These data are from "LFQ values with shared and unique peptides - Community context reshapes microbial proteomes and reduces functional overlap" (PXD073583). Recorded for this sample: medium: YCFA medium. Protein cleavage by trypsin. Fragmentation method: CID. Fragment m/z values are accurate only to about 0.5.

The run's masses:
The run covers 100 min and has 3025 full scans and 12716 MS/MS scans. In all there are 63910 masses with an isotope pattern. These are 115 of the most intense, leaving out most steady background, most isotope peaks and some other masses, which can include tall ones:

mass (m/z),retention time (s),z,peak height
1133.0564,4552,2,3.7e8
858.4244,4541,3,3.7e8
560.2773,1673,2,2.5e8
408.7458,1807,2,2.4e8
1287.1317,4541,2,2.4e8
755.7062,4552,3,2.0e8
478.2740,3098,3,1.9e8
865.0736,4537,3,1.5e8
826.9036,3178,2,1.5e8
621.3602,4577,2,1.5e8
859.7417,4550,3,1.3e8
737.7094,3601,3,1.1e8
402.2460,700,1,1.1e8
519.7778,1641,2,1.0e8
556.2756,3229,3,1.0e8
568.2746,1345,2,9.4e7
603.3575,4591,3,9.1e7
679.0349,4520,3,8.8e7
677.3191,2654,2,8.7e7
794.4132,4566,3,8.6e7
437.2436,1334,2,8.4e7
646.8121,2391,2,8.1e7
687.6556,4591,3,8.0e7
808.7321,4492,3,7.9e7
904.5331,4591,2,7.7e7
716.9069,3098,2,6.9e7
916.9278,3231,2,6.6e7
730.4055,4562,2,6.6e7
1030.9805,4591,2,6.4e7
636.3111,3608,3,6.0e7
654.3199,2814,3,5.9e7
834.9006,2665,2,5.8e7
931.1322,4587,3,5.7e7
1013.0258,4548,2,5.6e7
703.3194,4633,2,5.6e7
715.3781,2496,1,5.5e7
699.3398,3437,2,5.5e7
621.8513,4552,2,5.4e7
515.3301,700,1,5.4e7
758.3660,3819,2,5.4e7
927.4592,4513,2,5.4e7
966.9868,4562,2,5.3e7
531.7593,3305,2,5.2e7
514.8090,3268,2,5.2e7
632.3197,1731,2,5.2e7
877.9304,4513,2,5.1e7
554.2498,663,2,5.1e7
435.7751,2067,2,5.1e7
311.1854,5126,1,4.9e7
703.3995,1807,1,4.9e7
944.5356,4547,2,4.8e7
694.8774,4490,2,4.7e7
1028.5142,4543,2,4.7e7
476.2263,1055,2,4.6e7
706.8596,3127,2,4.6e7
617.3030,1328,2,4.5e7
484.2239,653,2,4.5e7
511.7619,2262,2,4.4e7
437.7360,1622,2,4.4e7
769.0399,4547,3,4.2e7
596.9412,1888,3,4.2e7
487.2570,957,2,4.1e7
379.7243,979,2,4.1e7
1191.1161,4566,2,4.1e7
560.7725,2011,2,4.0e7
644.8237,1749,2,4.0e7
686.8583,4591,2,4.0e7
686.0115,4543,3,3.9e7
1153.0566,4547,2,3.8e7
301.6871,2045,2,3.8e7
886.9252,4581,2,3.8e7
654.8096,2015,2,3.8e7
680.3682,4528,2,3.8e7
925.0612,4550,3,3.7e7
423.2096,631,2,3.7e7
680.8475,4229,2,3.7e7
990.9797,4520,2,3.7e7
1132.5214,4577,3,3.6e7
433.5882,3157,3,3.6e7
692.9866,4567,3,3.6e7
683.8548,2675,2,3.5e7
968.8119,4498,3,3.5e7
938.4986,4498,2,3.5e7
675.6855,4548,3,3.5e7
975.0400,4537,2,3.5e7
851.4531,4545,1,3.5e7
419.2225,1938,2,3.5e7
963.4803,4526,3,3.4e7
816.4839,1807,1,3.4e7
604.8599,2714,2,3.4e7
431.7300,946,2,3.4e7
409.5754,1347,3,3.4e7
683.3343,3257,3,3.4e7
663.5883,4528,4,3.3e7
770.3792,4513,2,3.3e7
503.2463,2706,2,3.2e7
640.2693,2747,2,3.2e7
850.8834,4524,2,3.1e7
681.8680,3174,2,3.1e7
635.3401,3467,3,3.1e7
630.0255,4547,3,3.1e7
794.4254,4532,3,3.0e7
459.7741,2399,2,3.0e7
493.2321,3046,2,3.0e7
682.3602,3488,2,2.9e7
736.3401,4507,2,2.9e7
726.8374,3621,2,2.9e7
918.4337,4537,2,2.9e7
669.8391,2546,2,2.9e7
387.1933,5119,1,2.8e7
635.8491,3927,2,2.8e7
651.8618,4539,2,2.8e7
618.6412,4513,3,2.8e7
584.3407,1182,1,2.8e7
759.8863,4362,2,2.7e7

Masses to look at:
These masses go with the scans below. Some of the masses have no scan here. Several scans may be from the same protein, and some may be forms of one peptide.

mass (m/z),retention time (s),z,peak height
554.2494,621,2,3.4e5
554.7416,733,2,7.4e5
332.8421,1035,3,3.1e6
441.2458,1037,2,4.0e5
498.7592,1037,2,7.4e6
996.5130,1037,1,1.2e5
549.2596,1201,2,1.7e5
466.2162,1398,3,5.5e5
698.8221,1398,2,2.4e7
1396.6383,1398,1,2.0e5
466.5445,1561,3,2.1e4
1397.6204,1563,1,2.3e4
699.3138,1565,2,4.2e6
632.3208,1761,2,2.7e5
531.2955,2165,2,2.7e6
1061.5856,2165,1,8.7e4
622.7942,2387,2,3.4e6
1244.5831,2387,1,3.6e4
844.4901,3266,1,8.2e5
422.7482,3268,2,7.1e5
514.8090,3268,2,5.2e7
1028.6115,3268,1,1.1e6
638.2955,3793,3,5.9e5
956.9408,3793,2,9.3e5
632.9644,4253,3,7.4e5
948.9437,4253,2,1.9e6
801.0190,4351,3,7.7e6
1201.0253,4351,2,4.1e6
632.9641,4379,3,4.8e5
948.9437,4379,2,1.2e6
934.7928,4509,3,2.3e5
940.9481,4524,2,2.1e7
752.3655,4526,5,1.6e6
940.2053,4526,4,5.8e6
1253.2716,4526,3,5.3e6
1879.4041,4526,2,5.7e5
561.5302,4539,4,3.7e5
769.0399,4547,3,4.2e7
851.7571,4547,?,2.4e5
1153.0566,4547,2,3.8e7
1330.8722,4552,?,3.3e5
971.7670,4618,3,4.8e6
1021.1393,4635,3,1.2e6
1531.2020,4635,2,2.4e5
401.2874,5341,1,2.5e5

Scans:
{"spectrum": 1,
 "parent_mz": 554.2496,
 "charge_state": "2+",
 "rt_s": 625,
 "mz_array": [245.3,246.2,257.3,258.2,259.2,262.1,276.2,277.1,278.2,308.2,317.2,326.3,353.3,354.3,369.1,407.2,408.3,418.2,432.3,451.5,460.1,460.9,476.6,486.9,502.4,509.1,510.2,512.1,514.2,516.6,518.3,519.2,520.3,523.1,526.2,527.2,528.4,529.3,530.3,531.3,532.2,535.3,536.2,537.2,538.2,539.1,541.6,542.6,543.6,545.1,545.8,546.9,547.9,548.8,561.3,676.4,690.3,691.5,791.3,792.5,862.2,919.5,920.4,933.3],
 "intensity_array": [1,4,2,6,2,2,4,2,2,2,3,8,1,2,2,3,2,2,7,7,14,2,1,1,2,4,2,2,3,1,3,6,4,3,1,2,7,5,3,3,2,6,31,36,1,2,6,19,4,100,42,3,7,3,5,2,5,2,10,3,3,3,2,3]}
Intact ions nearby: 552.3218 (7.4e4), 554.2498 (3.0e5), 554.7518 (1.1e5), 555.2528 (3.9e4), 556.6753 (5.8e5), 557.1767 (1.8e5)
Call: STQTEEDAAR
How sure: very high
Protein: Oligopeptide transport system substrate-binding protein (SAMN02745229_00303, A0A1M5QH46, Butyrivibrio fibrisolvens)
Marked peaks: y_2 at 246.2; y_4 at 432.3; y_5 at 561.3; y_6 at 690.3; y_8 at 919.5; y_8++ at 460.1; b_4 at 418.2; b_6 at 676.4; a_5 at 519.2; y_7 or b_7 at 791.3; parent-H2O++ at 545.1; y_6 isotope at 691.5; y_8 isotope at 920.4

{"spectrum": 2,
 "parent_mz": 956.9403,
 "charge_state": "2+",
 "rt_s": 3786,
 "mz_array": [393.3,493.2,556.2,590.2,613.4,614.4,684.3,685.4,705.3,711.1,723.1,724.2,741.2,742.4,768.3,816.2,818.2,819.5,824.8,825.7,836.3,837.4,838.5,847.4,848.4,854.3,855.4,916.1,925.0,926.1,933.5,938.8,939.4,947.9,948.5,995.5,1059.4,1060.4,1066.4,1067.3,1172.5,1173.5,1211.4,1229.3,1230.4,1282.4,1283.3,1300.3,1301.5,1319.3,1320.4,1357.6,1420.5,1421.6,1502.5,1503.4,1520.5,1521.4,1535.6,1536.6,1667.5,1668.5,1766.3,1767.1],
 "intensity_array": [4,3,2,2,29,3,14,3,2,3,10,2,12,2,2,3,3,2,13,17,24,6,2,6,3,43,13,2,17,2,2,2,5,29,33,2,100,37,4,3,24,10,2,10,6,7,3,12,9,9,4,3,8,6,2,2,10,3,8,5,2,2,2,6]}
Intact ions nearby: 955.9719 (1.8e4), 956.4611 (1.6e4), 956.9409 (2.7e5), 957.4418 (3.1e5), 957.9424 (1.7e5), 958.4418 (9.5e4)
Call: TYLDTM[Oxidation]LPDYAGYM[Oxidation]VK
How sure: very high
Protein: Oligopeptide transport system substrate-binding protein (SAMN02745229_00303, A0A1M5QH46, Butyrivibrio fibrisolvens)
Marked peaks: y_3 at 393.3; y_4 at 556.2; y_5 at 613.4; y_6 at 684.3; y_7 at 847.4; y_9 at 1059.4; y_10 at 1172.5; y_11 at 1319.3; y_12 at 1420.5; y_13 at 1535.6; y_13++ at 768.3; y_14++ at 824.8; b_4 at 493.2; b_6 at 741.2; b_7 at 854.3; b_9 at 1066.4; b_10 at 1229.3; b_11 at 1300.3; b_12 at 1357.6; b_13 at 1520.5; b_14 at 1667.5; b_6-H2O at 723.1; b_7-H2O at 836.3; b_8-H2O at 933.5; b_10-H2O at 1211.4; b_11-H2O at 1282.4; b_13-H2O at 1502.5; parent-H2O++ at 947.9; y_5 isotope at 614.4; y_6 isotope at 685.4; b_6-H2O isotope at 724.2; b_6 isotope at 742.4; b_7-H2O isotope at 837.4; y_7 isotope at 848.4; b_7 isotope at 855.4; y_9 isotope at 1060.4; b_9 isotope at 1067.3; y_10 isotope at 1173.5; b_10 isotope at 1230.4; b_11-H2O isotope at 1283.3; b_11 isotope at 1301.5; y_11 isotope at 1320.4; y_12 isotope at 1421.6; b_13 isotope at 1521.4; y_13 isotope at 1536.6; b_14 isotope at 1668.5

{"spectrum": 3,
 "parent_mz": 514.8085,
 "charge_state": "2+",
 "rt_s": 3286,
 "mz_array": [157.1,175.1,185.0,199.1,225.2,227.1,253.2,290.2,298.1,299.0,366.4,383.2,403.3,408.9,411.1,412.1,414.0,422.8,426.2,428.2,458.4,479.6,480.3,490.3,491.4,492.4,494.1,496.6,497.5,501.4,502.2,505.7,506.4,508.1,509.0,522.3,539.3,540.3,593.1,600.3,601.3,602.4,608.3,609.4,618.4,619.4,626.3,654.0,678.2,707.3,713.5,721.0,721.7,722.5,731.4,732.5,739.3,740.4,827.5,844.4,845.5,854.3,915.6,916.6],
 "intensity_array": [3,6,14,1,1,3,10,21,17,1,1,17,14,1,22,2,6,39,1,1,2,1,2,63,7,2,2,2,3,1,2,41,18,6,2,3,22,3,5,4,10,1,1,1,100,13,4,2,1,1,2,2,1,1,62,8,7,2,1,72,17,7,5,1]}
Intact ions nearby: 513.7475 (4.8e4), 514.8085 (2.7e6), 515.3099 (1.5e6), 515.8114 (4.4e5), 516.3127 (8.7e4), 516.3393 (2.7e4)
Call: LALLQSIDR
How sure: very high
Protein: Oligopeptide transport system substrate-binding protein (SAMN02745229_00303, A0A1M5QH46, Butyrivibrio fibrisolvens)
Marked peaks: y_1 at 175.1; y_2 at 290.2; y_3 at 403.3; y_4 at 490.3; y_5 at 618.4; y_6 at 731.4; y_7 at 844.4; y_7++ at 422.8; y_8 at 915.6; y_8++ at 458.4; b_2 at 185.0; b_3 at 298.1; b_4 at 411.1; b_5 at 539.3; b_6 at 626.3; b_7 at 739.3; b_8 at 854.3; y_5-H2O at 600.3; y_5-NH3 at 601.3; b_5-NH3 at 522.3; a_4 at 383.2; parent-H2O++ at 505.7; b_4 isotope at 412.1; y_4 isotope at 491.4; b_5 isotope at 540.3; y_5-NH3 isotope at 602.4; y_5 isotope at 619.4; y_6 isotope at 732.5; b_7 isotope at 740.4; y_7 isotope at 845.5; y_8 isotope at 916.6

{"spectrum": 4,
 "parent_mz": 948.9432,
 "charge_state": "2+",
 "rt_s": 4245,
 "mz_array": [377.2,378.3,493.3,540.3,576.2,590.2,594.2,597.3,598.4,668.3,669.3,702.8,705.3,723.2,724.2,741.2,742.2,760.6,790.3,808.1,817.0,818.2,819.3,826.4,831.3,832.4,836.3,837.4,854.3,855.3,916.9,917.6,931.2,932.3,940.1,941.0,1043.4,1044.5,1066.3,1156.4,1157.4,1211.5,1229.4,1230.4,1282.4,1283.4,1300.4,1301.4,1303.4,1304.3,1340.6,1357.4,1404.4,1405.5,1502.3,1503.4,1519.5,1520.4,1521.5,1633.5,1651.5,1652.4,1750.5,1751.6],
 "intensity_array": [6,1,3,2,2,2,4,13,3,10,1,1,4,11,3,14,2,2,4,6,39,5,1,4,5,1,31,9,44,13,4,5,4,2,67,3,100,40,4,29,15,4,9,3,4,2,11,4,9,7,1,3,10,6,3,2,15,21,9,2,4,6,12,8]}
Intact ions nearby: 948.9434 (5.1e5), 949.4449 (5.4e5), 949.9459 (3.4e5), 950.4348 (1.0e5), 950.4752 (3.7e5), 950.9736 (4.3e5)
Against scan 2, this peptide measures about 15.99 Da lighter. The peaks in common include scan 2's b_6, b_7, b_9, b_10, b_11, b_12 and b_13. Moved by the same mass: scan 2's b_14 to 1651.5, y_3 to 377.2, y_5 to 597.3, y_6 to 668.3, y_7 to 831.3.
Call: TYLDTM[Oxidation]LPDYAGYMVK
How sure: very high
Protein: Oligopeptide transport system substrate-binding protein (SAMN02745229_00303, A0A1M5QH46, Butyrivibrio fibrisolvens)
Marked peaks: y_3 at 377.2; y_5 at 597.3; y_6 at 668.3; y_7 at 831.3; y_9 at 1043.4; y_10 at 1156.4; y_11 at 1303.4; y_12 at 1404.4; y_13 at 1519.5; y_14++ at 817.0; b_5 at 594.2; b_6 at 741.2; b_7 at 854.3; b_9 at 1066.3; b_10 at 1229.4; b_11 at 1300.4; b_12 at 1357.4; b_13 at 1520.4; b_14 at 1651.5; b_15 at 1750.5; b_5-H2O at 576.2; b_6-H2O at 723.2; b_7-H2O at 836.3; b_10-H2O at 1211.5; b_11-H2O at 1282.4; b_14-H2O at 1633.5; parent-H2O++ at 940.1; y_3 isotope at 378.3; y_5 isotope at 598.4; y_6 isotope at 669.3; b_6-H2O isotope at 724.2; b_6 isotope at 742.2; y_7 isotope at 832.4; b_7-H2O isotope at 837.4; b_7 isotope at 855.3; y_9 isotope at 1044.5; y_10 isotope at 1157.4; b_10 isotope at 1230.4; b_11-H2O isotope at 1283.4; b_11 isotope at 1301.4; y_11 isotope at 1304.3; y_12 isotope at 1405.5; b_13 isotope at 1521.5; b_15 isotope at 1751.6

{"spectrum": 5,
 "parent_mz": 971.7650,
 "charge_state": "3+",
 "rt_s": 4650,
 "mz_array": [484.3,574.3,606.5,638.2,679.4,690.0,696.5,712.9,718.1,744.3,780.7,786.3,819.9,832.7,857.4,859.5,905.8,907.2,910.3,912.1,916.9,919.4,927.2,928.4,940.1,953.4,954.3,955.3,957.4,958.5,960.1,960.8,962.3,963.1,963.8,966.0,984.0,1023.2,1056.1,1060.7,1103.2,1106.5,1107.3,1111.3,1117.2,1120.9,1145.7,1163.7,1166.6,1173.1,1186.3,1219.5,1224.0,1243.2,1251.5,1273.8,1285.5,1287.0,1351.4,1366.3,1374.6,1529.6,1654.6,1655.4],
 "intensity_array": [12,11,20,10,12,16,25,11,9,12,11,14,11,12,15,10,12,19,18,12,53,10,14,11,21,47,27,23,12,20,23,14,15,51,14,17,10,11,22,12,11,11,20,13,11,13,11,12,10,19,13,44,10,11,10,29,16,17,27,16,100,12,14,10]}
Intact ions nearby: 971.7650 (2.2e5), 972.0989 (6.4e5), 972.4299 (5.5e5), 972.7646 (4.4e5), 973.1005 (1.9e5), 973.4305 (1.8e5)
Call: unidentified

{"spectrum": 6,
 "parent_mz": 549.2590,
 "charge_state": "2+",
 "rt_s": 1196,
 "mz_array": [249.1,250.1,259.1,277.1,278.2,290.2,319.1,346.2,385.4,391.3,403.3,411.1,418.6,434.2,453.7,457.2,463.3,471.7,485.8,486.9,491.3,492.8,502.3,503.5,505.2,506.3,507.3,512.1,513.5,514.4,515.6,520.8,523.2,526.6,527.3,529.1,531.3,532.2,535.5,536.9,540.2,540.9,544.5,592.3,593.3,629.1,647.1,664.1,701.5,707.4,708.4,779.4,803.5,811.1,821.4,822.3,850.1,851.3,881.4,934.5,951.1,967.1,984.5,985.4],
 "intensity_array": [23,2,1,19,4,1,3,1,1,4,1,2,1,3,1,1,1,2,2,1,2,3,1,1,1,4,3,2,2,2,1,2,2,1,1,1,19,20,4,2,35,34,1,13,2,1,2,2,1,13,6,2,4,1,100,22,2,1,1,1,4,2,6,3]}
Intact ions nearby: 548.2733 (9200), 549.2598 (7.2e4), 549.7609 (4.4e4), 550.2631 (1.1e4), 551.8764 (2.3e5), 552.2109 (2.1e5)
Call: LYNDGTDATK
How sure: very high
Protein: Oligopeptide transport system substrate-binding protein (SAMN02745229_00303, A0A1M5QH46, Butyrivibrio fibrisolvens)
Marked peaks: y_3 at 319.1; y_4 at 434.2; y_6 at 592.3; y_7 at 707.4; y_8 at 821.4; y_8++ at 411.1; y_9 at 984.5; y_9++ at 492.8; b_2 at 277.1; b_3 at 391.3; b_4 at 506.3; b_7 at 779.4; y_8-H2O at 803.5; a_2 at 249.1; parent-H2O++ at 540.2; y_6 isotope at 593.3; y_7 isotope at 708.4; y_8 isotope at 822.3; y_9 isotope at 985.4

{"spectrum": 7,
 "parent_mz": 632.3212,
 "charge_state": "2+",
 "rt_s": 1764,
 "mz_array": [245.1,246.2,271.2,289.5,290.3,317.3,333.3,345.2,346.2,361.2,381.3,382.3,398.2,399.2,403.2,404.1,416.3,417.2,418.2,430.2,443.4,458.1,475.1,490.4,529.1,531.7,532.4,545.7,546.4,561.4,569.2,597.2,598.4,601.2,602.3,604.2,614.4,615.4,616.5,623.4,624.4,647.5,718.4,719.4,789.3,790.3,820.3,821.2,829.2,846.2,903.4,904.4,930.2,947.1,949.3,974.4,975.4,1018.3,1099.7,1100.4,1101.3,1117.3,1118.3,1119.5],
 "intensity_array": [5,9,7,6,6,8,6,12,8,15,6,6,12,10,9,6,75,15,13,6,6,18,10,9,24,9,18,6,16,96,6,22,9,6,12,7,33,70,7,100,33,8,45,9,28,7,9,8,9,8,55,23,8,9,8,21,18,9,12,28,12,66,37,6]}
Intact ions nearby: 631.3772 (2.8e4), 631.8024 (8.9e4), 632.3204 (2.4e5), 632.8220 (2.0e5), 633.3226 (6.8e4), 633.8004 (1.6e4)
Call: AAFANANDATAVK
How sure: very high
Protein: Oligopeptide transport system substrate-binding protein (SAMN02745229_00303, A0A1M5QH46, Butyrivibrio fibrisolvens)
Marked peaks: y_2 at 246.2; y_3 at 317.3; y_4 at 418.2; y_6 at 604.2; y_7 at 718.4; y_8 at 789.3; y_9 at 903.4; y_10 at 974.4; y_11++ at 561.4; b_4 at 361.2; b_5 at 475.1; b_5-NH3 at 458.1; b_6-NH3 at 529.1; b_12-NH3 at 1100.4; a_4 at 333.3; parent-H2O++ at 623.4; y_7 isotope at 719.4; y_8 isotope at 790.3; y_9 isotope at 904.4; b_12-NH3 isotope at 1101.3

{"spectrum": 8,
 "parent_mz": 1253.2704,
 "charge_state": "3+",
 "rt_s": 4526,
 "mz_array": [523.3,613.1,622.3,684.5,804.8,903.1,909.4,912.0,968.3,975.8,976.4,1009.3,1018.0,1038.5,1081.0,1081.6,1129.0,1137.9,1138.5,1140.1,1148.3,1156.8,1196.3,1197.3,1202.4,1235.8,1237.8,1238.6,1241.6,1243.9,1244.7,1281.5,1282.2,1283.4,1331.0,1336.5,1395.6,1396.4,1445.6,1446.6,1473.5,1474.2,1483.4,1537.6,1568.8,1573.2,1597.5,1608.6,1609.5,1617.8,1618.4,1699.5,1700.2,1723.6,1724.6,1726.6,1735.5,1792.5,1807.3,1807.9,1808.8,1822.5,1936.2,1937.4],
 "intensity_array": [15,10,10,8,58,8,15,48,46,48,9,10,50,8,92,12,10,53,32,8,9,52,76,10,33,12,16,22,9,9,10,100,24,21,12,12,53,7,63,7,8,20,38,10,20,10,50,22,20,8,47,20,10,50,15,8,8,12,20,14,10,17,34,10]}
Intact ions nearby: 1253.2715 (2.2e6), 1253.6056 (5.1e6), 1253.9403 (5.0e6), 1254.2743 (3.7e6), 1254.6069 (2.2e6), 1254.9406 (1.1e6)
Call: AVEELAAQGVEVSAENPIQVDYPYFEASEVYANR
How sure: very high
Protein: Oligopeptide transport system substrate-binding protein (SAMN02745229_00303, A0A1M5QH46, Butyrivibrio fibrisolvens)
Marked peaks: y_4 at 523.3; y_5 at 622.3; y_8 at 909.4; y_9 at 1038.5; y_12 at 1445.6; y_13++ at 804.8; y_14 at 1723.6; y_15 at 1822.5; y_15++ at 912.0; y_16++ at 975.8; y_18++ at 1081.0; y_19++ at 1137.9; y_20++ at 1202.4; y_21++ at 1237.8; y_22++ at 1281.5; y_23++ at 1331.0; y_24++ at 1395.6; y_26++ at 1474.2; y_27++ at 1537.6; y_28++ at 1573.2; b_6 at 613.1; b_12 at 1196.3; b_15 at 1483.4; b_16 at 1597.5; b_18 at 1807.9; b_20++ at 1018.0; b_22++ at 1156.8; b_29++ at 1568.8; b_30++ at 1618.4; b_31++ at 1699.5; b_32++ at 1735.5; b_33++ at 1792.5; y_19-H2O++ at 1129.0; b_14-H2O at 1336.5; b_10 or b_19++ at 968.3; y_13 or y_29++ at 1608.6; b_12 isotope at 1197.3; y_12 isotope at 1446.6; y_14 isotope at 1724.6; b_18 isotope at 1808.8

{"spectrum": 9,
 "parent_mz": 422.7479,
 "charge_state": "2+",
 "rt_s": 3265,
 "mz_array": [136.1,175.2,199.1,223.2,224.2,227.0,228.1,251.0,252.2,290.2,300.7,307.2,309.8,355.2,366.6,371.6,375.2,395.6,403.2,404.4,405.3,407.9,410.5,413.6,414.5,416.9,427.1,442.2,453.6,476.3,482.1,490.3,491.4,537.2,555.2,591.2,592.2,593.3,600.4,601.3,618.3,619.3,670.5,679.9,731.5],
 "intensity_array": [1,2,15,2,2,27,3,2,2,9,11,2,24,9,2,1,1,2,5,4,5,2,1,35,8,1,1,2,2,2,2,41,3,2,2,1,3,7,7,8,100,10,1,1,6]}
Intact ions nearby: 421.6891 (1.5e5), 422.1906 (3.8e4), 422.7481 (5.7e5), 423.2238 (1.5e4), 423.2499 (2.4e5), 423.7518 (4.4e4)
Against scan 3, this peptide measures about 184.12 Da lighter. Shared peaks include scan 3's y_2, y_3, y_4, y_5 and y_6. Moved by the same mass: that scan's b_4 to 227.0 (b_2 here), b_5 to 355.2 (b_3 here), b_6 to 442.2 (b_4 here).
Call: LLQSIDR
How sure: high
Protein: Oligopeptide transport system substrate-binding protein (SAMN02745229_00303, A0A1M5QH46, Butyrivibrio fibrisolvens)
Marked peaks: y_2 at 290.2; y_3 at 403.2; y_4 at 490.3; y_5 at 618.3; y_5++ at 309.8; y_6 at 731.5; b_2 at 227.0; b_3 at 355.2; b_4 at 442.2; y_5-H2O at 600.4; y_5-NH3 at 601.3; y_5-H2O++ at 300.7; a_2 at 199.1; parent-H2O++ at 413.6; y_4 isotope at 491.4; y_5 isotope at 619.3

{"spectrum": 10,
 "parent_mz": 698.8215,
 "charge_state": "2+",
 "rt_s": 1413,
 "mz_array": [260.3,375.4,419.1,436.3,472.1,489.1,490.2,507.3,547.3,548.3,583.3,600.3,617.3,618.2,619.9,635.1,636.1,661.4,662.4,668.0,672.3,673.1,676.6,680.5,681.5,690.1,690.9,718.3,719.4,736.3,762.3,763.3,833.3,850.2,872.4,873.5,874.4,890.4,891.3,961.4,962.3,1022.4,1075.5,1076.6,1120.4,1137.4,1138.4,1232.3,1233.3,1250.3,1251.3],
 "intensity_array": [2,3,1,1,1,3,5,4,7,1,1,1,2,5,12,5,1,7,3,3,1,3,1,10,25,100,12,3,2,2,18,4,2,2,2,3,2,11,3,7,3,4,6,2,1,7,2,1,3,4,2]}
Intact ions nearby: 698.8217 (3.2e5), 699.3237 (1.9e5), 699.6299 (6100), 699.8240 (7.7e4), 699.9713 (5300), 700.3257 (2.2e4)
Call: GTYNAQTNGDDLK
How sure: very high
Protein: Oligopeptide transport system substrate-binding protein (SAMN02745229_00303, A0A1M5QH46, Butyrivibrio fibrisolvens)
Marked peaks: y_2 at 260.3; y_3 at 375.4; y_5 at 547.3; y_7 at 762.3; y_8 at 890.4; y_9 at 961.4; y_10 at 1075.5; y_11++ at 619.9; b_5 at 507.3; b_7 at 736.3; b_10 at 1022.4; b_11 at 1137.4; y_8-NH3 at 873.5; b_4-NH3 at 419.1; b_5-H2O at 489.1; b_6-H2O at 617.3; b_6-NH3 at 618.2; b_7-H2O at 718.3; b_8-NH3 at 833.3; b_11-NH3 at 1120.4; parent-H2O++ at 690.1; y_5 isotope at 548.3; y_7 isotope at 763.3; y_8 isotope at 891.3; y_9 isotope at 962.3; y_10 isotope at 1076.6; b_11 isotope at 1138.4

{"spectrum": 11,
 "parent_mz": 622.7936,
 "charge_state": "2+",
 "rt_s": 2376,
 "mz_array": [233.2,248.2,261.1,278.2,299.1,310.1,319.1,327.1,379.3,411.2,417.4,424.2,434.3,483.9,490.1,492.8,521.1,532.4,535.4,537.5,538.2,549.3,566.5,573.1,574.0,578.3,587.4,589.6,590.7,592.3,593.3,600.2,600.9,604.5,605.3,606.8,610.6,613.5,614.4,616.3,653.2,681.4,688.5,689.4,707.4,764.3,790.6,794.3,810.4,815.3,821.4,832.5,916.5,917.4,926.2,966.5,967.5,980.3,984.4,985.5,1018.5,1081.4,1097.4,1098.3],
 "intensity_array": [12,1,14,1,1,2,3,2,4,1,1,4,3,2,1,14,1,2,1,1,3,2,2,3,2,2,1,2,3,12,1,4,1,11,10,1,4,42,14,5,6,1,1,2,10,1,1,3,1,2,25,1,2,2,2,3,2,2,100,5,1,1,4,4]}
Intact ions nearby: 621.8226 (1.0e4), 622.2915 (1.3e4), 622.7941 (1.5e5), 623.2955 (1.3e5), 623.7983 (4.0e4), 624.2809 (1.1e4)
Against scan 6, this peptide measures about 147.07 Da heavier. Recurring here: scan 6's y_3, y_4, y_6, y_7, y_8, y_9 and y_9++. Shifted by that mass: that scan's b_2 to 424.2 (b_3 here), b_3 to 538.2 (b_4 here), b_4 to 653.2 (b_5 here), b_7 to 926.2 (b_8 here).
Call: FLYNDGTDATK
How sure: very high
Protein: Oligopeptide transport system substrate-binding protein (SAMN02745229_00303, A0A1M5QH46, Butyrivibrio fibrisolvens)
Marked peaks: y_3 at 319.1; y_4 at 434.3; y_6 at 592.3; y_7 at 707.4; y_8 at 821.4; y_9 at 984.4; y_9++ at 492.8; y_10 at 1097.4; y_10++ at 549.3; b_2 at 261.1; b_3 at 424.2; b_4 at 538.2; b_5 at 653.2; b_8 at 926.2; b_10 at 1098.3; y_9-H2O at 966.5; y_9-H2O++ at 483.9; b_7-NH3 at 794.3; a_2 at 233.2; parent-H2O++ at 613.5; y_6 isotope at 593.3; y_9 isotope at 985.5

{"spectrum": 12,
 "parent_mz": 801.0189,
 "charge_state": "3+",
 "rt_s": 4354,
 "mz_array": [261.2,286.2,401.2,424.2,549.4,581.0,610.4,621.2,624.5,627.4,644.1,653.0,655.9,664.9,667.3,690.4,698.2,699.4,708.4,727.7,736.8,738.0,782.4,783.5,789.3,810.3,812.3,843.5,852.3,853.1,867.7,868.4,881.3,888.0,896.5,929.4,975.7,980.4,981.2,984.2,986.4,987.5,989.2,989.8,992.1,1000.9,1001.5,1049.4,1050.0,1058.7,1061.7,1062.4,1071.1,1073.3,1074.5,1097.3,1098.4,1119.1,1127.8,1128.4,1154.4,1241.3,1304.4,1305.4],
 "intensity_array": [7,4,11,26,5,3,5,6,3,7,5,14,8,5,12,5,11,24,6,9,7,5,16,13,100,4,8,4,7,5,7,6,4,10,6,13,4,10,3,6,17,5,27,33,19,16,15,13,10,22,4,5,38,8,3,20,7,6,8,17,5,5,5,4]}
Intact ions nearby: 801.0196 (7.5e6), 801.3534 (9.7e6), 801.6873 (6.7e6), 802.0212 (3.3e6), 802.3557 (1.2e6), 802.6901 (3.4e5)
Call: VWDPEANDGLGSSSGFDGWYNK
How sure: very high
Protein: Oligopeptide transport system substrate-binding protein (SAMN02745229_00303, A0A1M5QH46, Butyrivibrio fibrisolvens)
Marked peaks: y_2 at 261.2; y_3 at 424.2; y_4 at 610.4; y_5 at 667.3; y_6 at 782.4; y_7 at 929.4; y_8 at 986.4; y_9 at 1073.3; y_12++ at 653.0; y_16++ at 852.3; y_17++ at 888.0; y_19++ at 1000.9; y_20++ at 1058.7; b_2 at 286.2; b_3 at 401.2; b_5 at 627.4; b_6 at 698.2; b_7 at 812.3; b_10 at 1097.3; b_11 at 1154.4; b_12++ at 621.2; b_13++ at 664.9; b_14++ at 708.4; b_15++ at 736.8; b_16++ at 810.3; b_18++ at 896.5; b_19++ at 989.8; b_20++ at 1071.1; b_21++ at 1128.4; y_19-H2O++ at 992.1; y_20-H2O++ at 1049.4; b_13-H2O++ at 655.9; b_14-H2O++ at 699.4; b_15-H2O++ at 727.7; b_19-H2O++ at 980.4; b_21-H2O++ at 1119.1; y_8 isotope at 987.5; y_9 isotope at 1074.5; b_10 isotope at 1098.4

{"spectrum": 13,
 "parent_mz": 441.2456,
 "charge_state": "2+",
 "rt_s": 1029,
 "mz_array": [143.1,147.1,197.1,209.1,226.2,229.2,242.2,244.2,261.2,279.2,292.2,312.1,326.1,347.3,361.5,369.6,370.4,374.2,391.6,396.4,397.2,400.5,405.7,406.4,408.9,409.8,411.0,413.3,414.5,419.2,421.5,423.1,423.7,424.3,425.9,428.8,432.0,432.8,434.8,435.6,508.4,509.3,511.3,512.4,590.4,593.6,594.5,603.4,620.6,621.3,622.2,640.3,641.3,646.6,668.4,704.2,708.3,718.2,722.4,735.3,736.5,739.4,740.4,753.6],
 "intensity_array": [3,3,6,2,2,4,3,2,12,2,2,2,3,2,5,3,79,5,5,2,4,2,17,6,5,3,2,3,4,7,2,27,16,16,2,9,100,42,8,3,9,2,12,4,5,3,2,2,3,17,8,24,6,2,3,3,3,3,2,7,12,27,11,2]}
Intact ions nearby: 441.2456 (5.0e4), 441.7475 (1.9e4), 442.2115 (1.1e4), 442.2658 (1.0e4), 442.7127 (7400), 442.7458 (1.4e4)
Call: AAVEHLNK
How sure: very high
Protein: Oligopeptide transport system substrate-binding protein (SAMN02745229_00303, A0A1M5QH46, Butyrivibrio fibrisolvens)
Marked peaks: y_1 at 147.1; y_2 at 261.2; y_3 at 374.2; y_4 at 511.3; y_5 at 640.3; y_6 at 739.4; y_6++ at 370.4; y_7++ at 405.7; b_2 at 143.1; b_3 at 242.2; b_5 at 508.4; b_6 at 621.3; b_7 at 735.3; parent-H2O++ at 432.0; b_5 isotope at 509.3; y_4 isotope at 512.4; y_5 isotope at 641.3; y_6 isotope at 740.4

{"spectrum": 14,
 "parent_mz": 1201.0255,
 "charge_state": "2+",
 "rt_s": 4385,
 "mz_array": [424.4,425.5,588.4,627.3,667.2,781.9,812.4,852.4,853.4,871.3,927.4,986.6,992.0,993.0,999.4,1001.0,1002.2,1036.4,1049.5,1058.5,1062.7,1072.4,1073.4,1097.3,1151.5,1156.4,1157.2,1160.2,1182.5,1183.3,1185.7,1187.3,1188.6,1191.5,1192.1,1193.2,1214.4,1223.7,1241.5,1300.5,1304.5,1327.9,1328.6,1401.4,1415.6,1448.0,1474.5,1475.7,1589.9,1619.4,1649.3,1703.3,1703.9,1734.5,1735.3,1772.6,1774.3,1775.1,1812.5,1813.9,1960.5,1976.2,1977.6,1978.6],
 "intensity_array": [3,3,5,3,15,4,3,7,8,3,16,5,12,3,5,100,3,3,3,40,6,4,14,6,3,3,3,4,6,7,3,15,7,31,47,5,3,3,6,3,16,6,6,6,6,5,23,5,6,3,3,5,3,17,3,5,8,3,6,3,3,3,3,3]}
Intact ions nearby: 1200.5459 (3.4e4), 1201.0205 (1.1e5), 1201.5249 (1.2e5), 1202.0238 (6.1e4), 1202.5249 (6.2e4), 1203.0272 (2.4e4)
Same neutral mass as scan 12, in a different charge state. The peaks in common include that scan's b_10, y_3, y_5, y_8, y_9, y_16++, y_19++ and y_20++.
Call: VWDPEANDGLGSSSGFDGWYNK
How sure: very high
Protein: Oligopeptide transport system substrate-binding protein (SAMN02745229_00303, A0A1M5QH46, Butyrivibrio fibrisolvens)
Marked peaks: y_3 at 424.4; y_5 at 667.2; y_8 at 986.6; y_9 at 1073.4; y_12 at 1304.5; y_14 at 1474.5; y_16++ at 852.4; y_19++ at 1001.0; y_20++ at 1058.5; y_21++ at 1151.5; b_5 at 627.3; b_7 at 812.4; b_8 at 927.4; b_10 at 1097.3; b_12 at 1241.5; b_13 at 1328.6; b_14 at 1415.6; b_17 at 1734.5; b_19 at 1977.6; y_19-H2O++ at 992.0; a_13 at 1300.5; parent-H2O++ at 1192.1; y_14 isotope at 1475.7; b_19 isotope at 1978.6

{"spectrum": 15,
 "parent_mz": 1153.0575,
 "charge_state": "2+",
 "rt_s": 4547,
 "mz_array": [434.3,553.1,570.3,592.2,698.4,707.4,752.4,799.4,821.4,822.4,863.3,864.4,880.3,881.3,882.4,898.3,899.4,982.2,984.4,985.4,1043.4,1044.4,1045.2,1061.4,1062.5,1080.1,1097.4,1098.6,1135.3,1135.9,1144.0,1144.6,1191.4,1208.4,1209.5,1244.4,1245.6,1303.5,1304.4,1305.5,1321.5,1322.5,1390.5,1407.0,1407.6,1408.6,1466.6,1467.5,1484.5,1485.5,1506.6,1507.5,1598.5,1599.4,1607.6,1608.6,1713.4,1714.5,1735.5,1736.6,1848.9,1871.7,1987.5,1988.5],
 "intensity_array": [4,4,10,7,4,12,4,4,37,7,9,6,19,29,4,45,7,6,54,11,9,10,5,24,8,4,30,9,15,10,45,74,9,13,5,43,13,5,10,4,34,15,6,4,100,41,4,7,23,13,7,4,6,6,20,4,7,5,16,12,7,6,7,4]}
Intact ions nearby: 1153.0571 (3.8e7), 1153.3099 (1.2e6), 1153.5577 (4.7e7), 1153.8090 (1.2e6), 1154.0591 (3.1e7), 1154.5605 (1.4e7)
Compared with scan 11, this peptide measures about 1060.53 Da heavier. Shared peaks include scan 11's y_6, y_7, y_8, y_9 and y_10. Moved by the same mass: scan 11's b_2 to 1321.5 (b_11 here), b_3 to 1484.5 (b_12 here), b_4 to 1598.5 (b_13 here).
Call: DNINIQTVYFLYNDGTDATK
How sure: very high
Protein: Oligopeptide transport system substrate-binding protein (SAMN02745229_00303, A0A1M5QH46, Butyrivibrio fibrisolvens)
Marked peaks: y_6 at 592.2; y_7 at 707.4; y_8 at 821.4; y_9 at 984.4; y_10 at 1097.4; y_11 at 1244.4; y_12 at 1407.6; y_13 at 1506.6; y_14 at 1607.6; y_15 at 1735.5; y_16 at 1848.9; b_5 at 570.3; b_6 at 698.4; b_7 at 799.4; b_8 at 898.3; b_9 at 1061.4; b_10 at 1208.4; b_11 at 1321.5; b_12 at 1484.5; b_13 at 1598.5; b_16 at 1871.7; y_12-NH3 at 1390.5; b_5-NH3 at 553.1; b_8-H2O at 880.3; b_8-NH3 at 881.3; b_9-H2O at 1043.4; b_9-NH3 at 1044.4; b_10-NH3 at 1191.4; b_11-H2O at 1303.5; b_11-NH3 at 1304.4; b_12-H2O at 1466.6; b_12-NH3 at 1467.5; parent-H2O++ at 1144.0; y_8 isotope at 822.4; b_8-NH3 isotope at 882.4; b_8 isotope at 899.4; y_9 isotope at 985.4; b_9-NH3 isotope at 1045.2; b_9 isotope at 1062.5; y_10 isotope at 1098.6; b_10 isotope at 1209.5; y_11 isotope at 1245.6; b_11-NH3 isotope at 1305.5; b_11 isotope at 1322.5; y_12 isotope at 1408.6; b_12 isotope at 1485.5; y_13 isotope at 1507.5; b_13 isotope at 1599.4; y_14 isotope at 1608.6; y_15 isotope at 1736.6

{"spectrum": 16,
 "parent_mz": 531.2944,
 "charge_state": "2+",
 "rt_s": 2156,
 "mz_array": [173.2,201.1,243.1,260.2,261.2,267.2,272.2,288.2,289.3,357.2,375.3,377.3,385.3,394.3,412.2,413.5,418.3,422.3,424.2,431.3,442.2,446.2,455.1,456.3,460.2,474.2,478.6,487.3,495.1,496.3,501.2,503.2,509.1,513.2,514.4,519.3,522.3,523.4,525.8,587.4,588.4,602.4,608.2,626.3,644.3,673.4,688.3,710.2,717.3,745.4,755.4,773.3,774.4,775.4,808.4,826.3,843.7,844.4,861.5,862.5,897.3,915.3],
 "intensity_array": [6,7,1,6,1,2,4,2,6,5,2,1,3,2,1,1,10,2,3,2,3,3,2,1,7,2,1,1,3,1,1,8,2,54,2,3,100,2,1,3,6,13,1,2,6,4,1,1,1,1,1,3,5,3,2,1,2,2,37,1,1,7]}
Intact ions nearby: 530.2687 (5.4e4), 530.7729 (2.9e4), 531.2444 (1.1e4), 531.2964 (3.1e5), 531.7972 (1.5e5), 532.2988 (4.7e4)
Call: SLSTAALEAAK
How sure: very high
Protein: Oligopeptide transport system substrate-binding protein (SAMN02745229_00303, A0A1M5QH46, Butyrivibrio fibrisolvens)
Marked peaks: y_3 at 289.3; y_4 at 418.3; y_6 at 602.4; y_7 at 673.4; y_8 at 774.4; y_9 at 861.5; y_9++ at 431.3; b_3 at 288.2; b_5 at 460.2; b_7 at 644.3; b_8 at 773.3; b_10 at 915.3; y_3-NH3 at 272.2; b_5-H2O at 442.2; b_6-H2O at 513.2; b_7-H2O at 626.3; a_2 at 173.2; a_3 at 260.2; a_6 at 503.2; parent-H2O++ at 522.3; y_8 isotope at 775.4; y_9 isotope at 862.5

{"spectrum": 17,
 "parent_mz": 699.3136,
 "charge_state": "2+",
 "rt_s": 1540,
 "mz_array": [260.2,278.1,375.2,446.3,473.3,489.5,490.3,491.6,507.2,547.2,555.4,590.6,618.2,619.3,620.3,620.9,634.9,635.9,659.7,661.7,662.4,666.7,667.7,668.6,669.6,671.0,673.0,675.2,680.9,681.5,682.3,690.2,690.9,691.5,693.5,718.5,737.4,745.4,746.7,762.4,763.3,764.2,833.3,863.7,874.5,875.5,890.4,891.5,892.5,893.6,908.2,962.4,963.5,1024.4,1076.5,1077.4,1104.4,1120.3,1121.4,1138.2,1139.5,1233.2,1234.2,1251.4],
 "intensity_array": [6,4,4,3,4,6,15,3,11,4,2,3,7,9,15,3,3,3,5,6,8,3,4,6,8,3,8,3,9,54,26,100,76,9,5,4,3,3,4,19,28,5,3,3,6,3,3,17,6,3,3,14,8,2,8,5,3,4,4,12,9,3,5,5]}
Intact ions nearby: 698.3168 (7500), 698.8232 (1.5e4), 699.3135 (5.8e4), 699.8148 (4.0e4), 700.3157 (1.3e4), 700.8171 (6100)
Relative to scan 10, the neutral mass is about 0.98 Da heavier. Shared peaks include that scan's b_5, y_2, y_3, y_5 and y_11++.
Call: GTYNAQTN[Deamidated]GDDLK
How sure: high
Protein: Oligopeptide transport system substrate-binding protein (SAMN02745229_00303, A0A1M5QH46, Butyrivibrio fibrisolvens)
Marked peaks: y_2 at 260.2; y_3 at 375.2; y_4 at 490.3; y_5 at 547.2; y_6 at 662.4; y_7 at 763.3; y_8 at 891.5; y_8++ at 446.3; y_9 at 962.4; y_10 at 1076.5; y_11++ at 620.3; y_12++ at 671.0; b_5 at 507.2; b_12 at 1251.4; y_4-NH3 at 473.3; b_6-NH3 at 618.2; b_8-H2O at 833.3; b_9-H2O at 890.4; parent-H2O++ at 690.2; y_7 isotope at 764.2; y_8 isotope at 892.5; y_9 isotope at 963.5; y_10 isotope at 1077.4

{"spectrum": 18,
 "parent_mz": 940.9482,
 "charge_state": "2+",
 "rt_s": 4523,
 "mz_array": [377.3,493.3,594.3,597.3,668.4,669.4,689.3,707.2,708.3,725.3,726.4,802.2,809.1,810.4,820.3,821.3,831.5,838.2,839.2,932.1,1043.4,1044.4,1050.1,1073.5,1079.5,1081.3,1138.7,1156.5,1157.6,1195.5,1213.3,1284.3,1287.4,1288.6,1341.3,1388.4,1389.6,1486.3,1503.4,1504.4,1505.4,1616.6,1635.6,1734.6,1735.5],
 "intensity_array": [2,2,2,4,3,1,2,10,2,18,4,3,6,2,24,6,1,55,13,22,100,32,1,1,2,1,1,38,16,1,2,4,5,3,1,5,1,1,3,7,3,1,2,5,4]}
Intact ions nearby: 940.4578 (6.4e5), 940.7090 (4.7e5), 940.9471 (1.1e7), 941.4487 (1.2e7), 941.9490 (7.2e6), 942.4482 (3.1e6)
Compared with scan 4, this peptide measures about 15.99 Da lighter. Shared peaks include that scan's b_5, y_5, y_9 and y_10. Moved by the same mass: that scan's b_6 to 725.3, b_7 to 838.2, b_10 to 1213.3, b_11 to 1284.3, b_13 to 1504.4.
Call: TYLDTMLPDYAGYMVK
How sure: very high
Protein: Oligopeptide transport system substrate-binding protein (SAMN02745229_00303, A0A1M5QH46, Butyrivibrio fibrisolvens)
Marked peaks: y_5 at 597.3; y_9 at 1043.4; y_10 at 1156.5; y_11 at 1287.4; y_12 at 1388.4; y_13 at 1503.4; y_14++ at 809.1; b_4 at 493.3; b_5 at 594.3; b_6 at 725.3; b_7 at 838.2; b_10 at 1213.3; b_11 at 1284.3; b_13 at 1504.4; b_14 at 1635.6; b_15 at 1734.6; b_6-H2O at 707.2; b_7-H2O at 820.3; b_10-H2O at 1195.5; parent-H2O++ at 932.1; b_6-H2O isotope at 708.3; b_6 isotope at 726.4; b_7-H2O isotope at 821.3; b_7 isotope at 839.2; y_9 isotope at 1044.4; y_10 isotope at 1157.6; y_11 isotope at 1288.6; y_12 isotope at 1389.6; b_13 isotope at 1505.4; b_15 isotope at 1735.5

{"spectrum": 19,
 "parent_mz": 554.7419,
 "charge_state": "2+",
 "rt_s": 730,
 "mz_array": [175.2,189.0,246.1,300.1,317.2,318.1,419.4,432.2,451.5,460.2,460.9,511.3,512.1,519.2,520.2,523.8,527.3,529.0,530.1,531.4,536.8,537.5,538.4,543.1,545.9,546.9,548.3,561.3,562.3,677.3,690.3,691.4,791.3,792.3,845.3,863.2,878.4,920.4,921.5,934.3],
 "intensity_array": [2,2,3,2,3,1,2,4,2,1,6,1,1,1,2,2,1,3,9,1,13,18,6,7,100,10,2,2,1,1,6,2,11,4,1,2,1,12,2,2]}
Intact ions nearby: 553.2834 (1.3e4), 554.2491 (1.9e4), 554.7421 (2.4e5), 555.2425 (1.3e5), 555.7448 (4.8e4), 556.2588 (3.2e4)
Compared with scan 1, the neutral mass is about 0.98 Da heavier. The peaks in common include scan 1's y_2, y_4, y_5 and y_6.
Call: STQ[Deamidated]TEEDAAR
How sure: very high
Protein: Oligopeptide transport system substrate-binding protein (SAMN02745229_00303, A0A1M5QH46, Butyrivibrio fibrisolvens)
Marked peaks: y_1 at 175.2; y_2 at 246.1; y_3 at 317.2; y_4 at 432.2; y_5 at 561.3; y_6 at 690.3; y_7 at 791.3; y_8 at 920.4; y_8++ at 460.9; b_5 at 548.3; b_6 at 677.3; b_7 at 792.3; parent-H2O++ at 545.9; y_5 isotope at 562.3; y_6 isotope at 691.4; y_8 isotope at 921.5

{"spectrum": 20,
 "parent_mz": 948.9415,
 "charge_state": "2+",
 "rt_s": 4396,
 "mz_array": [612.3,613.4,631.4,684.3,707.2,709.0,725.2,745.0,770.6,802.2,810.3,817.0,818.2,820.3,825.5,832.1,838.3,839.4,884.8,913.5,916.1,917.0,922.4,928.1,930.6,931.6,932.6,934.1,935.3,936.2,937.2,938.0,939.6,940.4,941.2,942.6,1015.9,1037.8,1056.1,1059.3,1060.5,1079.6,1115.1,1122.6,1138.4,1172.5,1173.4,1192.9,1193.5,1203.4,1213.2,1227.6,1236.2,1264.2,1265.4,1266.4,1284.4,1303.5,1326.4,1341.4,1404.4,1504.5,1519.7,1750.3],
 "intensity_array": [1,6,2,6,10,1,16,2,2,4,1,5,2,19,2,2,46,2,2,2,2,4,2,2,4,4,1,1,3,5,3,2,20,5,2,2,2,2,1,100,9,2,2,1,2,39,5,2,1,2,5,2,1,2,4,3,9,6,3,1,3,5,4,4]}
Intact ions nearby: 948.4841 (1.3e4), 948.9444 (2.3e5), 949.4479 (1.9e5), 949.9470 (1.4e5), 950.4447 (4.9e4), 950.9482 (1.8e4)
Same precursor as scan 4, but 3 min later. A modification may sit on another residue here, which would move the fragments between the two sites. Shared peaks include scan 4's y_11, y_12 and y_13.
Call: TYLDTMLPDYAGYM[Oxidation]VK
How sure: very high
Protein: Oligopeptide transport system substrate-binding protein (SAMN02745229_00303, A0A1M5QH46, Butyrivibrio fibrisolvens)
Marked peaks: y_6 at 684.3; y_9 at 1059.3; y_10 at 1172.5; y_11 at 1303.5; y_12 at 1404.4; y_13 at 1519.7; b_6 at 725.2; b_7 at 838.3; b_8 at 935.3; b_11 at 1284.4; b_13 at 1504.5; b_6-H2O at 707.2; b_7-H2O at 820.3; parent-H2O++ at 939.6; b_7 isotope at 839.4; y_9 isotope at 1060.5; y_10 isotope at 1173.4

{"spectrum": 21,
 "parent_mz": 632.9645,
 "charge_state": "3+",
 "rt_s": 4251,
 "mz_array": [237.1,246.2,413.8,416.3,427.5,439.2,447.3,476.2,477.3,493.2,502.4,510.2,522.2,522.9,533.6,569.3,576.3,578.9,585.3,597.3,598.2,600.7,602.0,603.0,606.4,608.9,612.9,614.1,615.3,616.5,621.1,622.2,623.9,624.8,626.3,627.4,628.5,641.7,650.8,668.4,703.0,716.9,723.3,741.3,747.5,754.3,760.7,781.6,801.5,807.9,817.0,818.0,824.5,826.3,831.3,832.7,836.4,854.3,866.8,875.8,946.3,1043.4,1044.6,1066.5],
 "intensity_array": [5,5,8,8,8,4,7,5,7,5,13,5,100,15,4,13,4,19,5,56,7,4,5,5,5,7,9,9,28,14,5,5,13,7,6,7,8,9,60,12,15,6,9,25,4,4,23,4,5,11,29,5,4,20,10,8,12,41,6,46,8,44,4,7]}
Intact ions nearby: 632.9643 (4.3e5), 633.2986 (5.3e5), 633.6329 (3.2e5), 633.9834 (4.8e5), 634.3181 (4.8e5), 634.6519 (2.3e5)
The same neutral mass as scan 4, at another charge and at about the same time. The peaks in common include scan 4's b_6, b_7, b_9, y_5, y_6, y_7, y_9 and y_14++.
Call: TYLDTM[Oxidation]LPDYAGYMVK
How sure: very high
Protein: Oligopeptide transport system substrate-binding protein (SAMN02745229_00303, A0A1M5QH46, Butyrivibrio fibrisolvens)
Marked peaks: y_2 at 246.2; y_5 at 597.3; y_6 at 668.4; y_7 at 831.3; y_7++ at 416.3; y_8 at 946.3; y_9 at 1043.4; y_10++ at 578.9; y_12++ at 703.0; y_14++ at 817.0; b_4 at 493.2; b_6 at 741.3; b_7 at 854.3; b_9 at 1066.5; b_10++ at 615.3; b_11++ at 650.8; b_15++ at 875.8; y_14-H2O++ at 807.9; b_5-H2O at 576.3; b_6-H2O at 723.3; b_7-H2O at 836.4; b_11-H2O++ at 641.7; a_2 at 237.1; y_9++ or y_4-H2O at 522.2; b_13++ or y_13++ at 760.7; b_14++ or a_7 at 826.3; y_5 isotope at 598.2; y_9 isotope at 1044.6

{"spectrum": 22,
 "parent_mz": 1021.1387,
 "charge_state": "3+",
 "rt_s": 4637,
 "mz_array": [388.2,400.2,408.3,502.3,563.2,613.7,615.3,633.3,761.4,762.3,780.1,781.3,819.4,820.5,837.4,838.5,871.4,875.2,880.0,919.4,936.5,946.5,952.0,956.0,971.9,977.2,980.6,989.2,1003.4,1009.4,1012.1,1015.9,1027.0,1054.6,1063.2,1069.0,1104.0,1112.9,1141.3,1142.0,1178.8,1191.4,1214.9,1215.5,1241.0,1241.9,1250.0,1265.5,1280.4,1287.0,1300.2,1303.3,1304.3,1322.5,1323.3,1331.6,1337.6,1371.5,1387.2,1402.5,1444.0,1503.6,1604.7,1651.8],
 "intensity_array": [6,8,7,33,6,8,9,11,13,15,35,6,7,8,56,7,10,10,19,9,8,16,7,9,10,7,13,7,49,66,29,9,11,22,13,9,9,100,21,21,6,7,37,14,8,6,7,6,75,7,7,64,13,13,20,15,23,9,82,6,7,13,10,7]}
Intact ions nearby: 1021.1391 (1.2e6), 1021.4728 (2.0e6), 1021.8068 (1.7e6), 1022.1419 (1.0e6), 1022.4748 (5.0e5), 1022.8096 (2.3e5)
Call: NDGLYDDYAYISLTDATSFVGFMNVNR
How sure: very high
Protein: Oligopeptide transport system substrate-binding protein (SAMN02745229_00303, A0A1M5QH46, Butyrivibrio fibrisolvens)
Marked peaks: y_3 at 388.2; y_4 at 502.3; y_5 at 633.3; y_7 at 837.4; y_16++ at 880.0; y_22++ at 1250.0; y_23++ at 1331.6; b_4 at 400.2; b_5 at 563.2; b_11 at 1303.3; b_13 at 1503.6; b_14 at 1604.7; b_17++ at 946.5; b_20++ at 1112.9; b_21++ at 1141.3; b_22++ at 1214.9; b_23++ at 1280.4; b_24++ at 1337.6; b_25++ at 1387.2; b_26++ at 1444.0; y_5-H2O at 615.3; y_6-H2O at 762.3; y_7-H2O at 819.4; y_8-NH3 at 919.4; y_22-H2O++ at 1241.0; y_23-H2O++ at 1322.5; b_19-H2O++ at 1054.6; b_20-H2O++ at 1104.0; y_6 or y_14++ at 780.1; y_17++ or y_8 at 936.5; y_7 isotope at 838.5; b_11 isotope at 1304.3

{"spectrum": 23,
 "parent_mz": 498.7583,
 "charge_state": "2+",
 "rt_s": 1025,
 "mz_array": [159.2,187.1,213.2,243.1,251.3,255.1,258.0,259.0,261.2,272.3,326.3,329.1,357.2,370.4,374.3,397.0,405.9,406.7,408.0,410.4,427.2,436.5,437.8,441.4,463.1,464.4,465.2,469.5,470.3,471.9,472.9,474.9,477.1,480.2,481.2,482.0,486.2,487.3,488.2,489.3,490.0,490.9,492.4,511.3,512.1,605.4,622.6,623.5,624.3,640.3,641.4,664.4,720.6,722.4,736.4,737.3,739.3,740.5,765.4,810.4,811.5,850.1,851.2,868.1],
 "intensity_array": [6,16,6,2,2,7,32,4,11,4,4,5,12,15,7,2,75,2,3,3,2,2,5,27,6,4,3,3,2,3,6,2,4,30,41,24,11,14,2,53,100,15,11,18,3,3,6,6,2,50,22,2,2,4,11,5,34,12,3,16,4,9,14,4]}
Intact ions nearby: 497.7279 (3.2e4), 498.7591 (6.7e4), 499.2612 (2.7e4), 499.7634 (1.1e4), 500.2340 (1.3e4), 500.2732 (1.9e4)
Compared with scan 13, the neutral mass is about 115.03 Da heavier. The two peak together, so the shorter may have broken off the longer in the ion source. Shared peaks include scan 13's y_2, y_3, y_4, y_5, y_6, y_6++ and y_7++. Moved by the same mass: that scan's b_2 to 258.0 (b_3 here), b_3 to 357.2 (b_4 here), b_6 to 736.4 (b_7 here).
Call: DAAVEHLNK
How sure: very high
Protein: Oligopeptide transport system substrate-binding protein (SAMN02745229_00303, A0A1M5QH46, Butyrivibrio fibrisolvens)
Marked peaks: y_2 at 261.2; y_3 at 374.3; y_4 at 511.3; y_5 at 640.3; y_6 at 739.3; y_6++ at 370.4; y_7 at 810.4; y_7++ at 405.9; y_8++ at 441.4; b_2 at 187.1; b_3 at 258.0; b_4 at 357.2; b_5 at 486.2; b_7 at 736.4; y_2-H2O at 243.1; y_6-NH3 at 722.4; parent-H2O++ at 490.0; y_4 isotope at 512.1; y_5 isotope at 641.4; b_7 isotope at 737.3; y_7 isotope at 811.5

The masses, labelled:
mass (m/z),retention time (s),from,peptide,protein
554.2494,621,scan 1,STQTEEDAAR,Oligopeptide transport system substrate-binding protein (A0A1M5QH46)
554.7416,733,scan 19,STQ[Deamidated]TEEDAAR,Oligopeptide transport system substrate-binding protein (A0A1M5QH46)
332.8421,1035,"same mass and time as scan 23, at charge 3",DAAVEHLNK,Oligopeptide transport system substrate-binding protein (A0A1M5QH46)
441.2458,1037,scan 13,AAVEHLNK,Oligopeptide transport system substrate-binding protein (A0A1M5QH46)
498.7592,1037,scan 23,DAAVEHLNK,Oligopeptide transport system substrate-binding protein (A0A1M5QH46)
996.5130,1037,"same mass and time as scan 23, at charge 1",DAAVEHLNK,Oligopeptide transport system substrate-binding protein (A0A1M5QH46)
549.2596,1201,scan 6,LYNDGTDATK,Oligopeptide transport system substrate-binding protein (A0A1M5QH46)
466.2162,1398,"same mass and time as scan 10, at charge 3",GTYNAQTNGDDLK,Oligopeptide transport system substrate-binding protein (A0A1M5QH46)
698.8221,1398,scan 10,GTYNAQTNGDDLK,Oligopeptide transport system substrate-binding protein (A0A1M5QH46)
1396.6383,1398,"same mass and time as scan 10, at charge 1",GTYNAQTNGDDLK,Oligopeptide transport system substrate-binding protein (A0A1M5QH46)
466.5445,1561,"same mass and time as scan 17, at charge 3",GTYNAQTN[Deamidated]GDDLK,Oligopeptide transport system substrate-binding protein (A0A1M5QH46)
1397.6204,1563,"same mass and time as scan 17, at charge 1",GTYNAQTN[Deamidated]GDDLK,Oligopeptide transport system substrate-binding protein (A0A1M5QH46)
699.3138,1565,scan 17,GTYNAQTN[Deamidated]GDDLK,Oligopeptide transport system substrate-binding protein (A0A1M5QH46)
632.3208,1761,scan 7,AAFANANDATAVK,Oligopeptide transport system substrate-binding protein (A0A1M5QH46)
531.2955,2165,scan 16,SLSTAALEAAK,Oligopeptide transport system substrate-binding protein (A0A1M5QH46)
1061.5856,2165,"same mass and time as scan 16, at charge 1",SLSTAALEAAK,Oligopeptide transport system substrate-binding protein (A0A1M5QH46)
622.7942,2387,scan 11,FLYNDGTDATK,Oligopeptide transport system substrate-binding protein (A0A1M5QH46)
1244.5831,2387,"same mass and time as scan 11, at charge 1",FLYNDGTDATK,Oligopeptide transport system substrate-binding protein (A0A1M5QH46)
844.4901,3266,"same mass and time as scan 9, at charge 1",LLQSIDR,Oligopeptide transport system substrate-binding protein (A0A1M5QH46)
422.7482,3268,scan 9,LLQSIDR,Oligopeptide transport system substrate-binding protein (A0A1M5QH46)
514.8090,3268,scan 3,LALLQSIDR,Oligopeptide transport system substrate-binding protein (A0A1M5QH46)
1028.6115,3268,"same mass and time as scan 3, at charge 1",LALLQSIDR,Oligopeptide transport system substrate-binding protein (A0A1M5QH46)
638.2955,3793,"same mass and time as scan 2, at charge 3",TYLDTM[Oxidation]LPDYAGYM[Oxidation]VK,Oligopeptide transport system substrate-binding protein (A0A1M5QH46)
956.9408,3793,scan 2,TYLDTM[Oxidation]LPDYAGYM[Oxidation]VK,Oligopeptide transport system substrate-binding protein (A0A1M5QH46)
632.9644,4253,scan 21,TYLDTM[Oxidation]LPDYAGYMVK,Oligopeptide transport system substrate-binding protein (A0A1M5QH46)
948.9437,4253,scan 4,TYLDTM[Oxidation]LPDYAGYMVK,Oligopeptide transport system substrate-binding protein (A0A1M5QH46)
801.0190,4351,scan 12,VWDPEANDGLGSSSGFDGWYNK,Oligopeptide transport system substrate-binding protein (A0A1M5QH46)
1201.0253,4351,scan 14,VWDPEANDGLGSSSGFDGWYNK,Oligopeptide transport system substrate-binding protein (A0A1M5QH46)
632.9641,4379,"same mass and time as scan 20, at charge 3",TYLDTMLPDYAGYM[Oxidation]VK,Oligopeptide transport system substrate-binding protein (A0A1M5QH46)
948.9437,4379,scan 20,TYLDTMLPDYAGYM[Oxidation]VK,Oligopeptide transport system substrate-binding protein (A0A1M5QH46)
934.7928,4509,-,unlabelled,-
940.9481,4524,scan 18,TYLDTMLPDYAGYMVK,Oligopeptide transport system substrate-binding protein (A0A1M5QH46)
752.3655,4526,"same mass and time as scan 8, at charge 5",AVEELAAQGVEVSAENPIQVDYPYFEASEVYANR,Oligopeptide transport system substrate-binding protein (A0A1M5QH46)
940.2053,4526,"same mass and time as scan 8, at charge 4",AVEELAAQGVEVSAENPIQVDYPYFEASEVYANR,Oligopeptide transport system substrate-binding protein (A0A1M5QH46)
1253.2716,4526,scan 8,AVEELAAQGVEVSAENPIQVDYPYFEASEVYANR,Oligopeptide transport system substrate-binding protein (A0A1M5QH46)
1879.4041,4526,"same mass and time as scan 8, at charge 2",AVEELAAQGVEVSAENPIQVDYPYFEASEVYANR,Oligopeptide transport system substrate-binding protein (A0A1M5QH46)
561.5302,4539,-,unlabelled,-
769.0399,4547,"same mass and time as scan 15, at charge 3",DNINIQTVYFLYNDGTDATK,Oligopeptide transport system substrate-binding protein (A0A1M5QH46)
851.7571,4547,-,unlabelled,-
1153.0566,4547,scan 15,DNINIQTVYFLYNDGTDATK,Oligopeptide transport system substrate-binding protein (A0A1M5QH46)
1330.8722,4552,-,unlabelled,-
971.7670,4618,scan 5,unlabelled,-
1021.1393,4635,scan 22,NDGLYDDYAYISLTDATSFVGFMNVNR,Oligopeptide transport system substrate-binding protein (A0A1M5QH46)
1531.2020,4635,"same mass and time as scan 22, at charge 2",NDGLYDDYAYISLTDATSFVGFMNVNR,Oligopeptide transport system substrate-binding protein (A0A1M5QH46)
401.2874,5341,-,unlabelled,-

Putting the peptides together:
- Scans 1, 2, 3, 4, 6, 7, 8, 9, 10, 11, 12, 13, 14, 15, 16, 17, 18, 19, 20, 21, 22 and 23: 15 peptides of Oligopeptide transport system substrate-binding protein (SAMN02745229_00303, A0A1M5QH46, Butyrivibrio fibrisolvens). These scans cover residues 418-437, 451-511, 523-544, 598-662 and 723-738 of its 743 residues.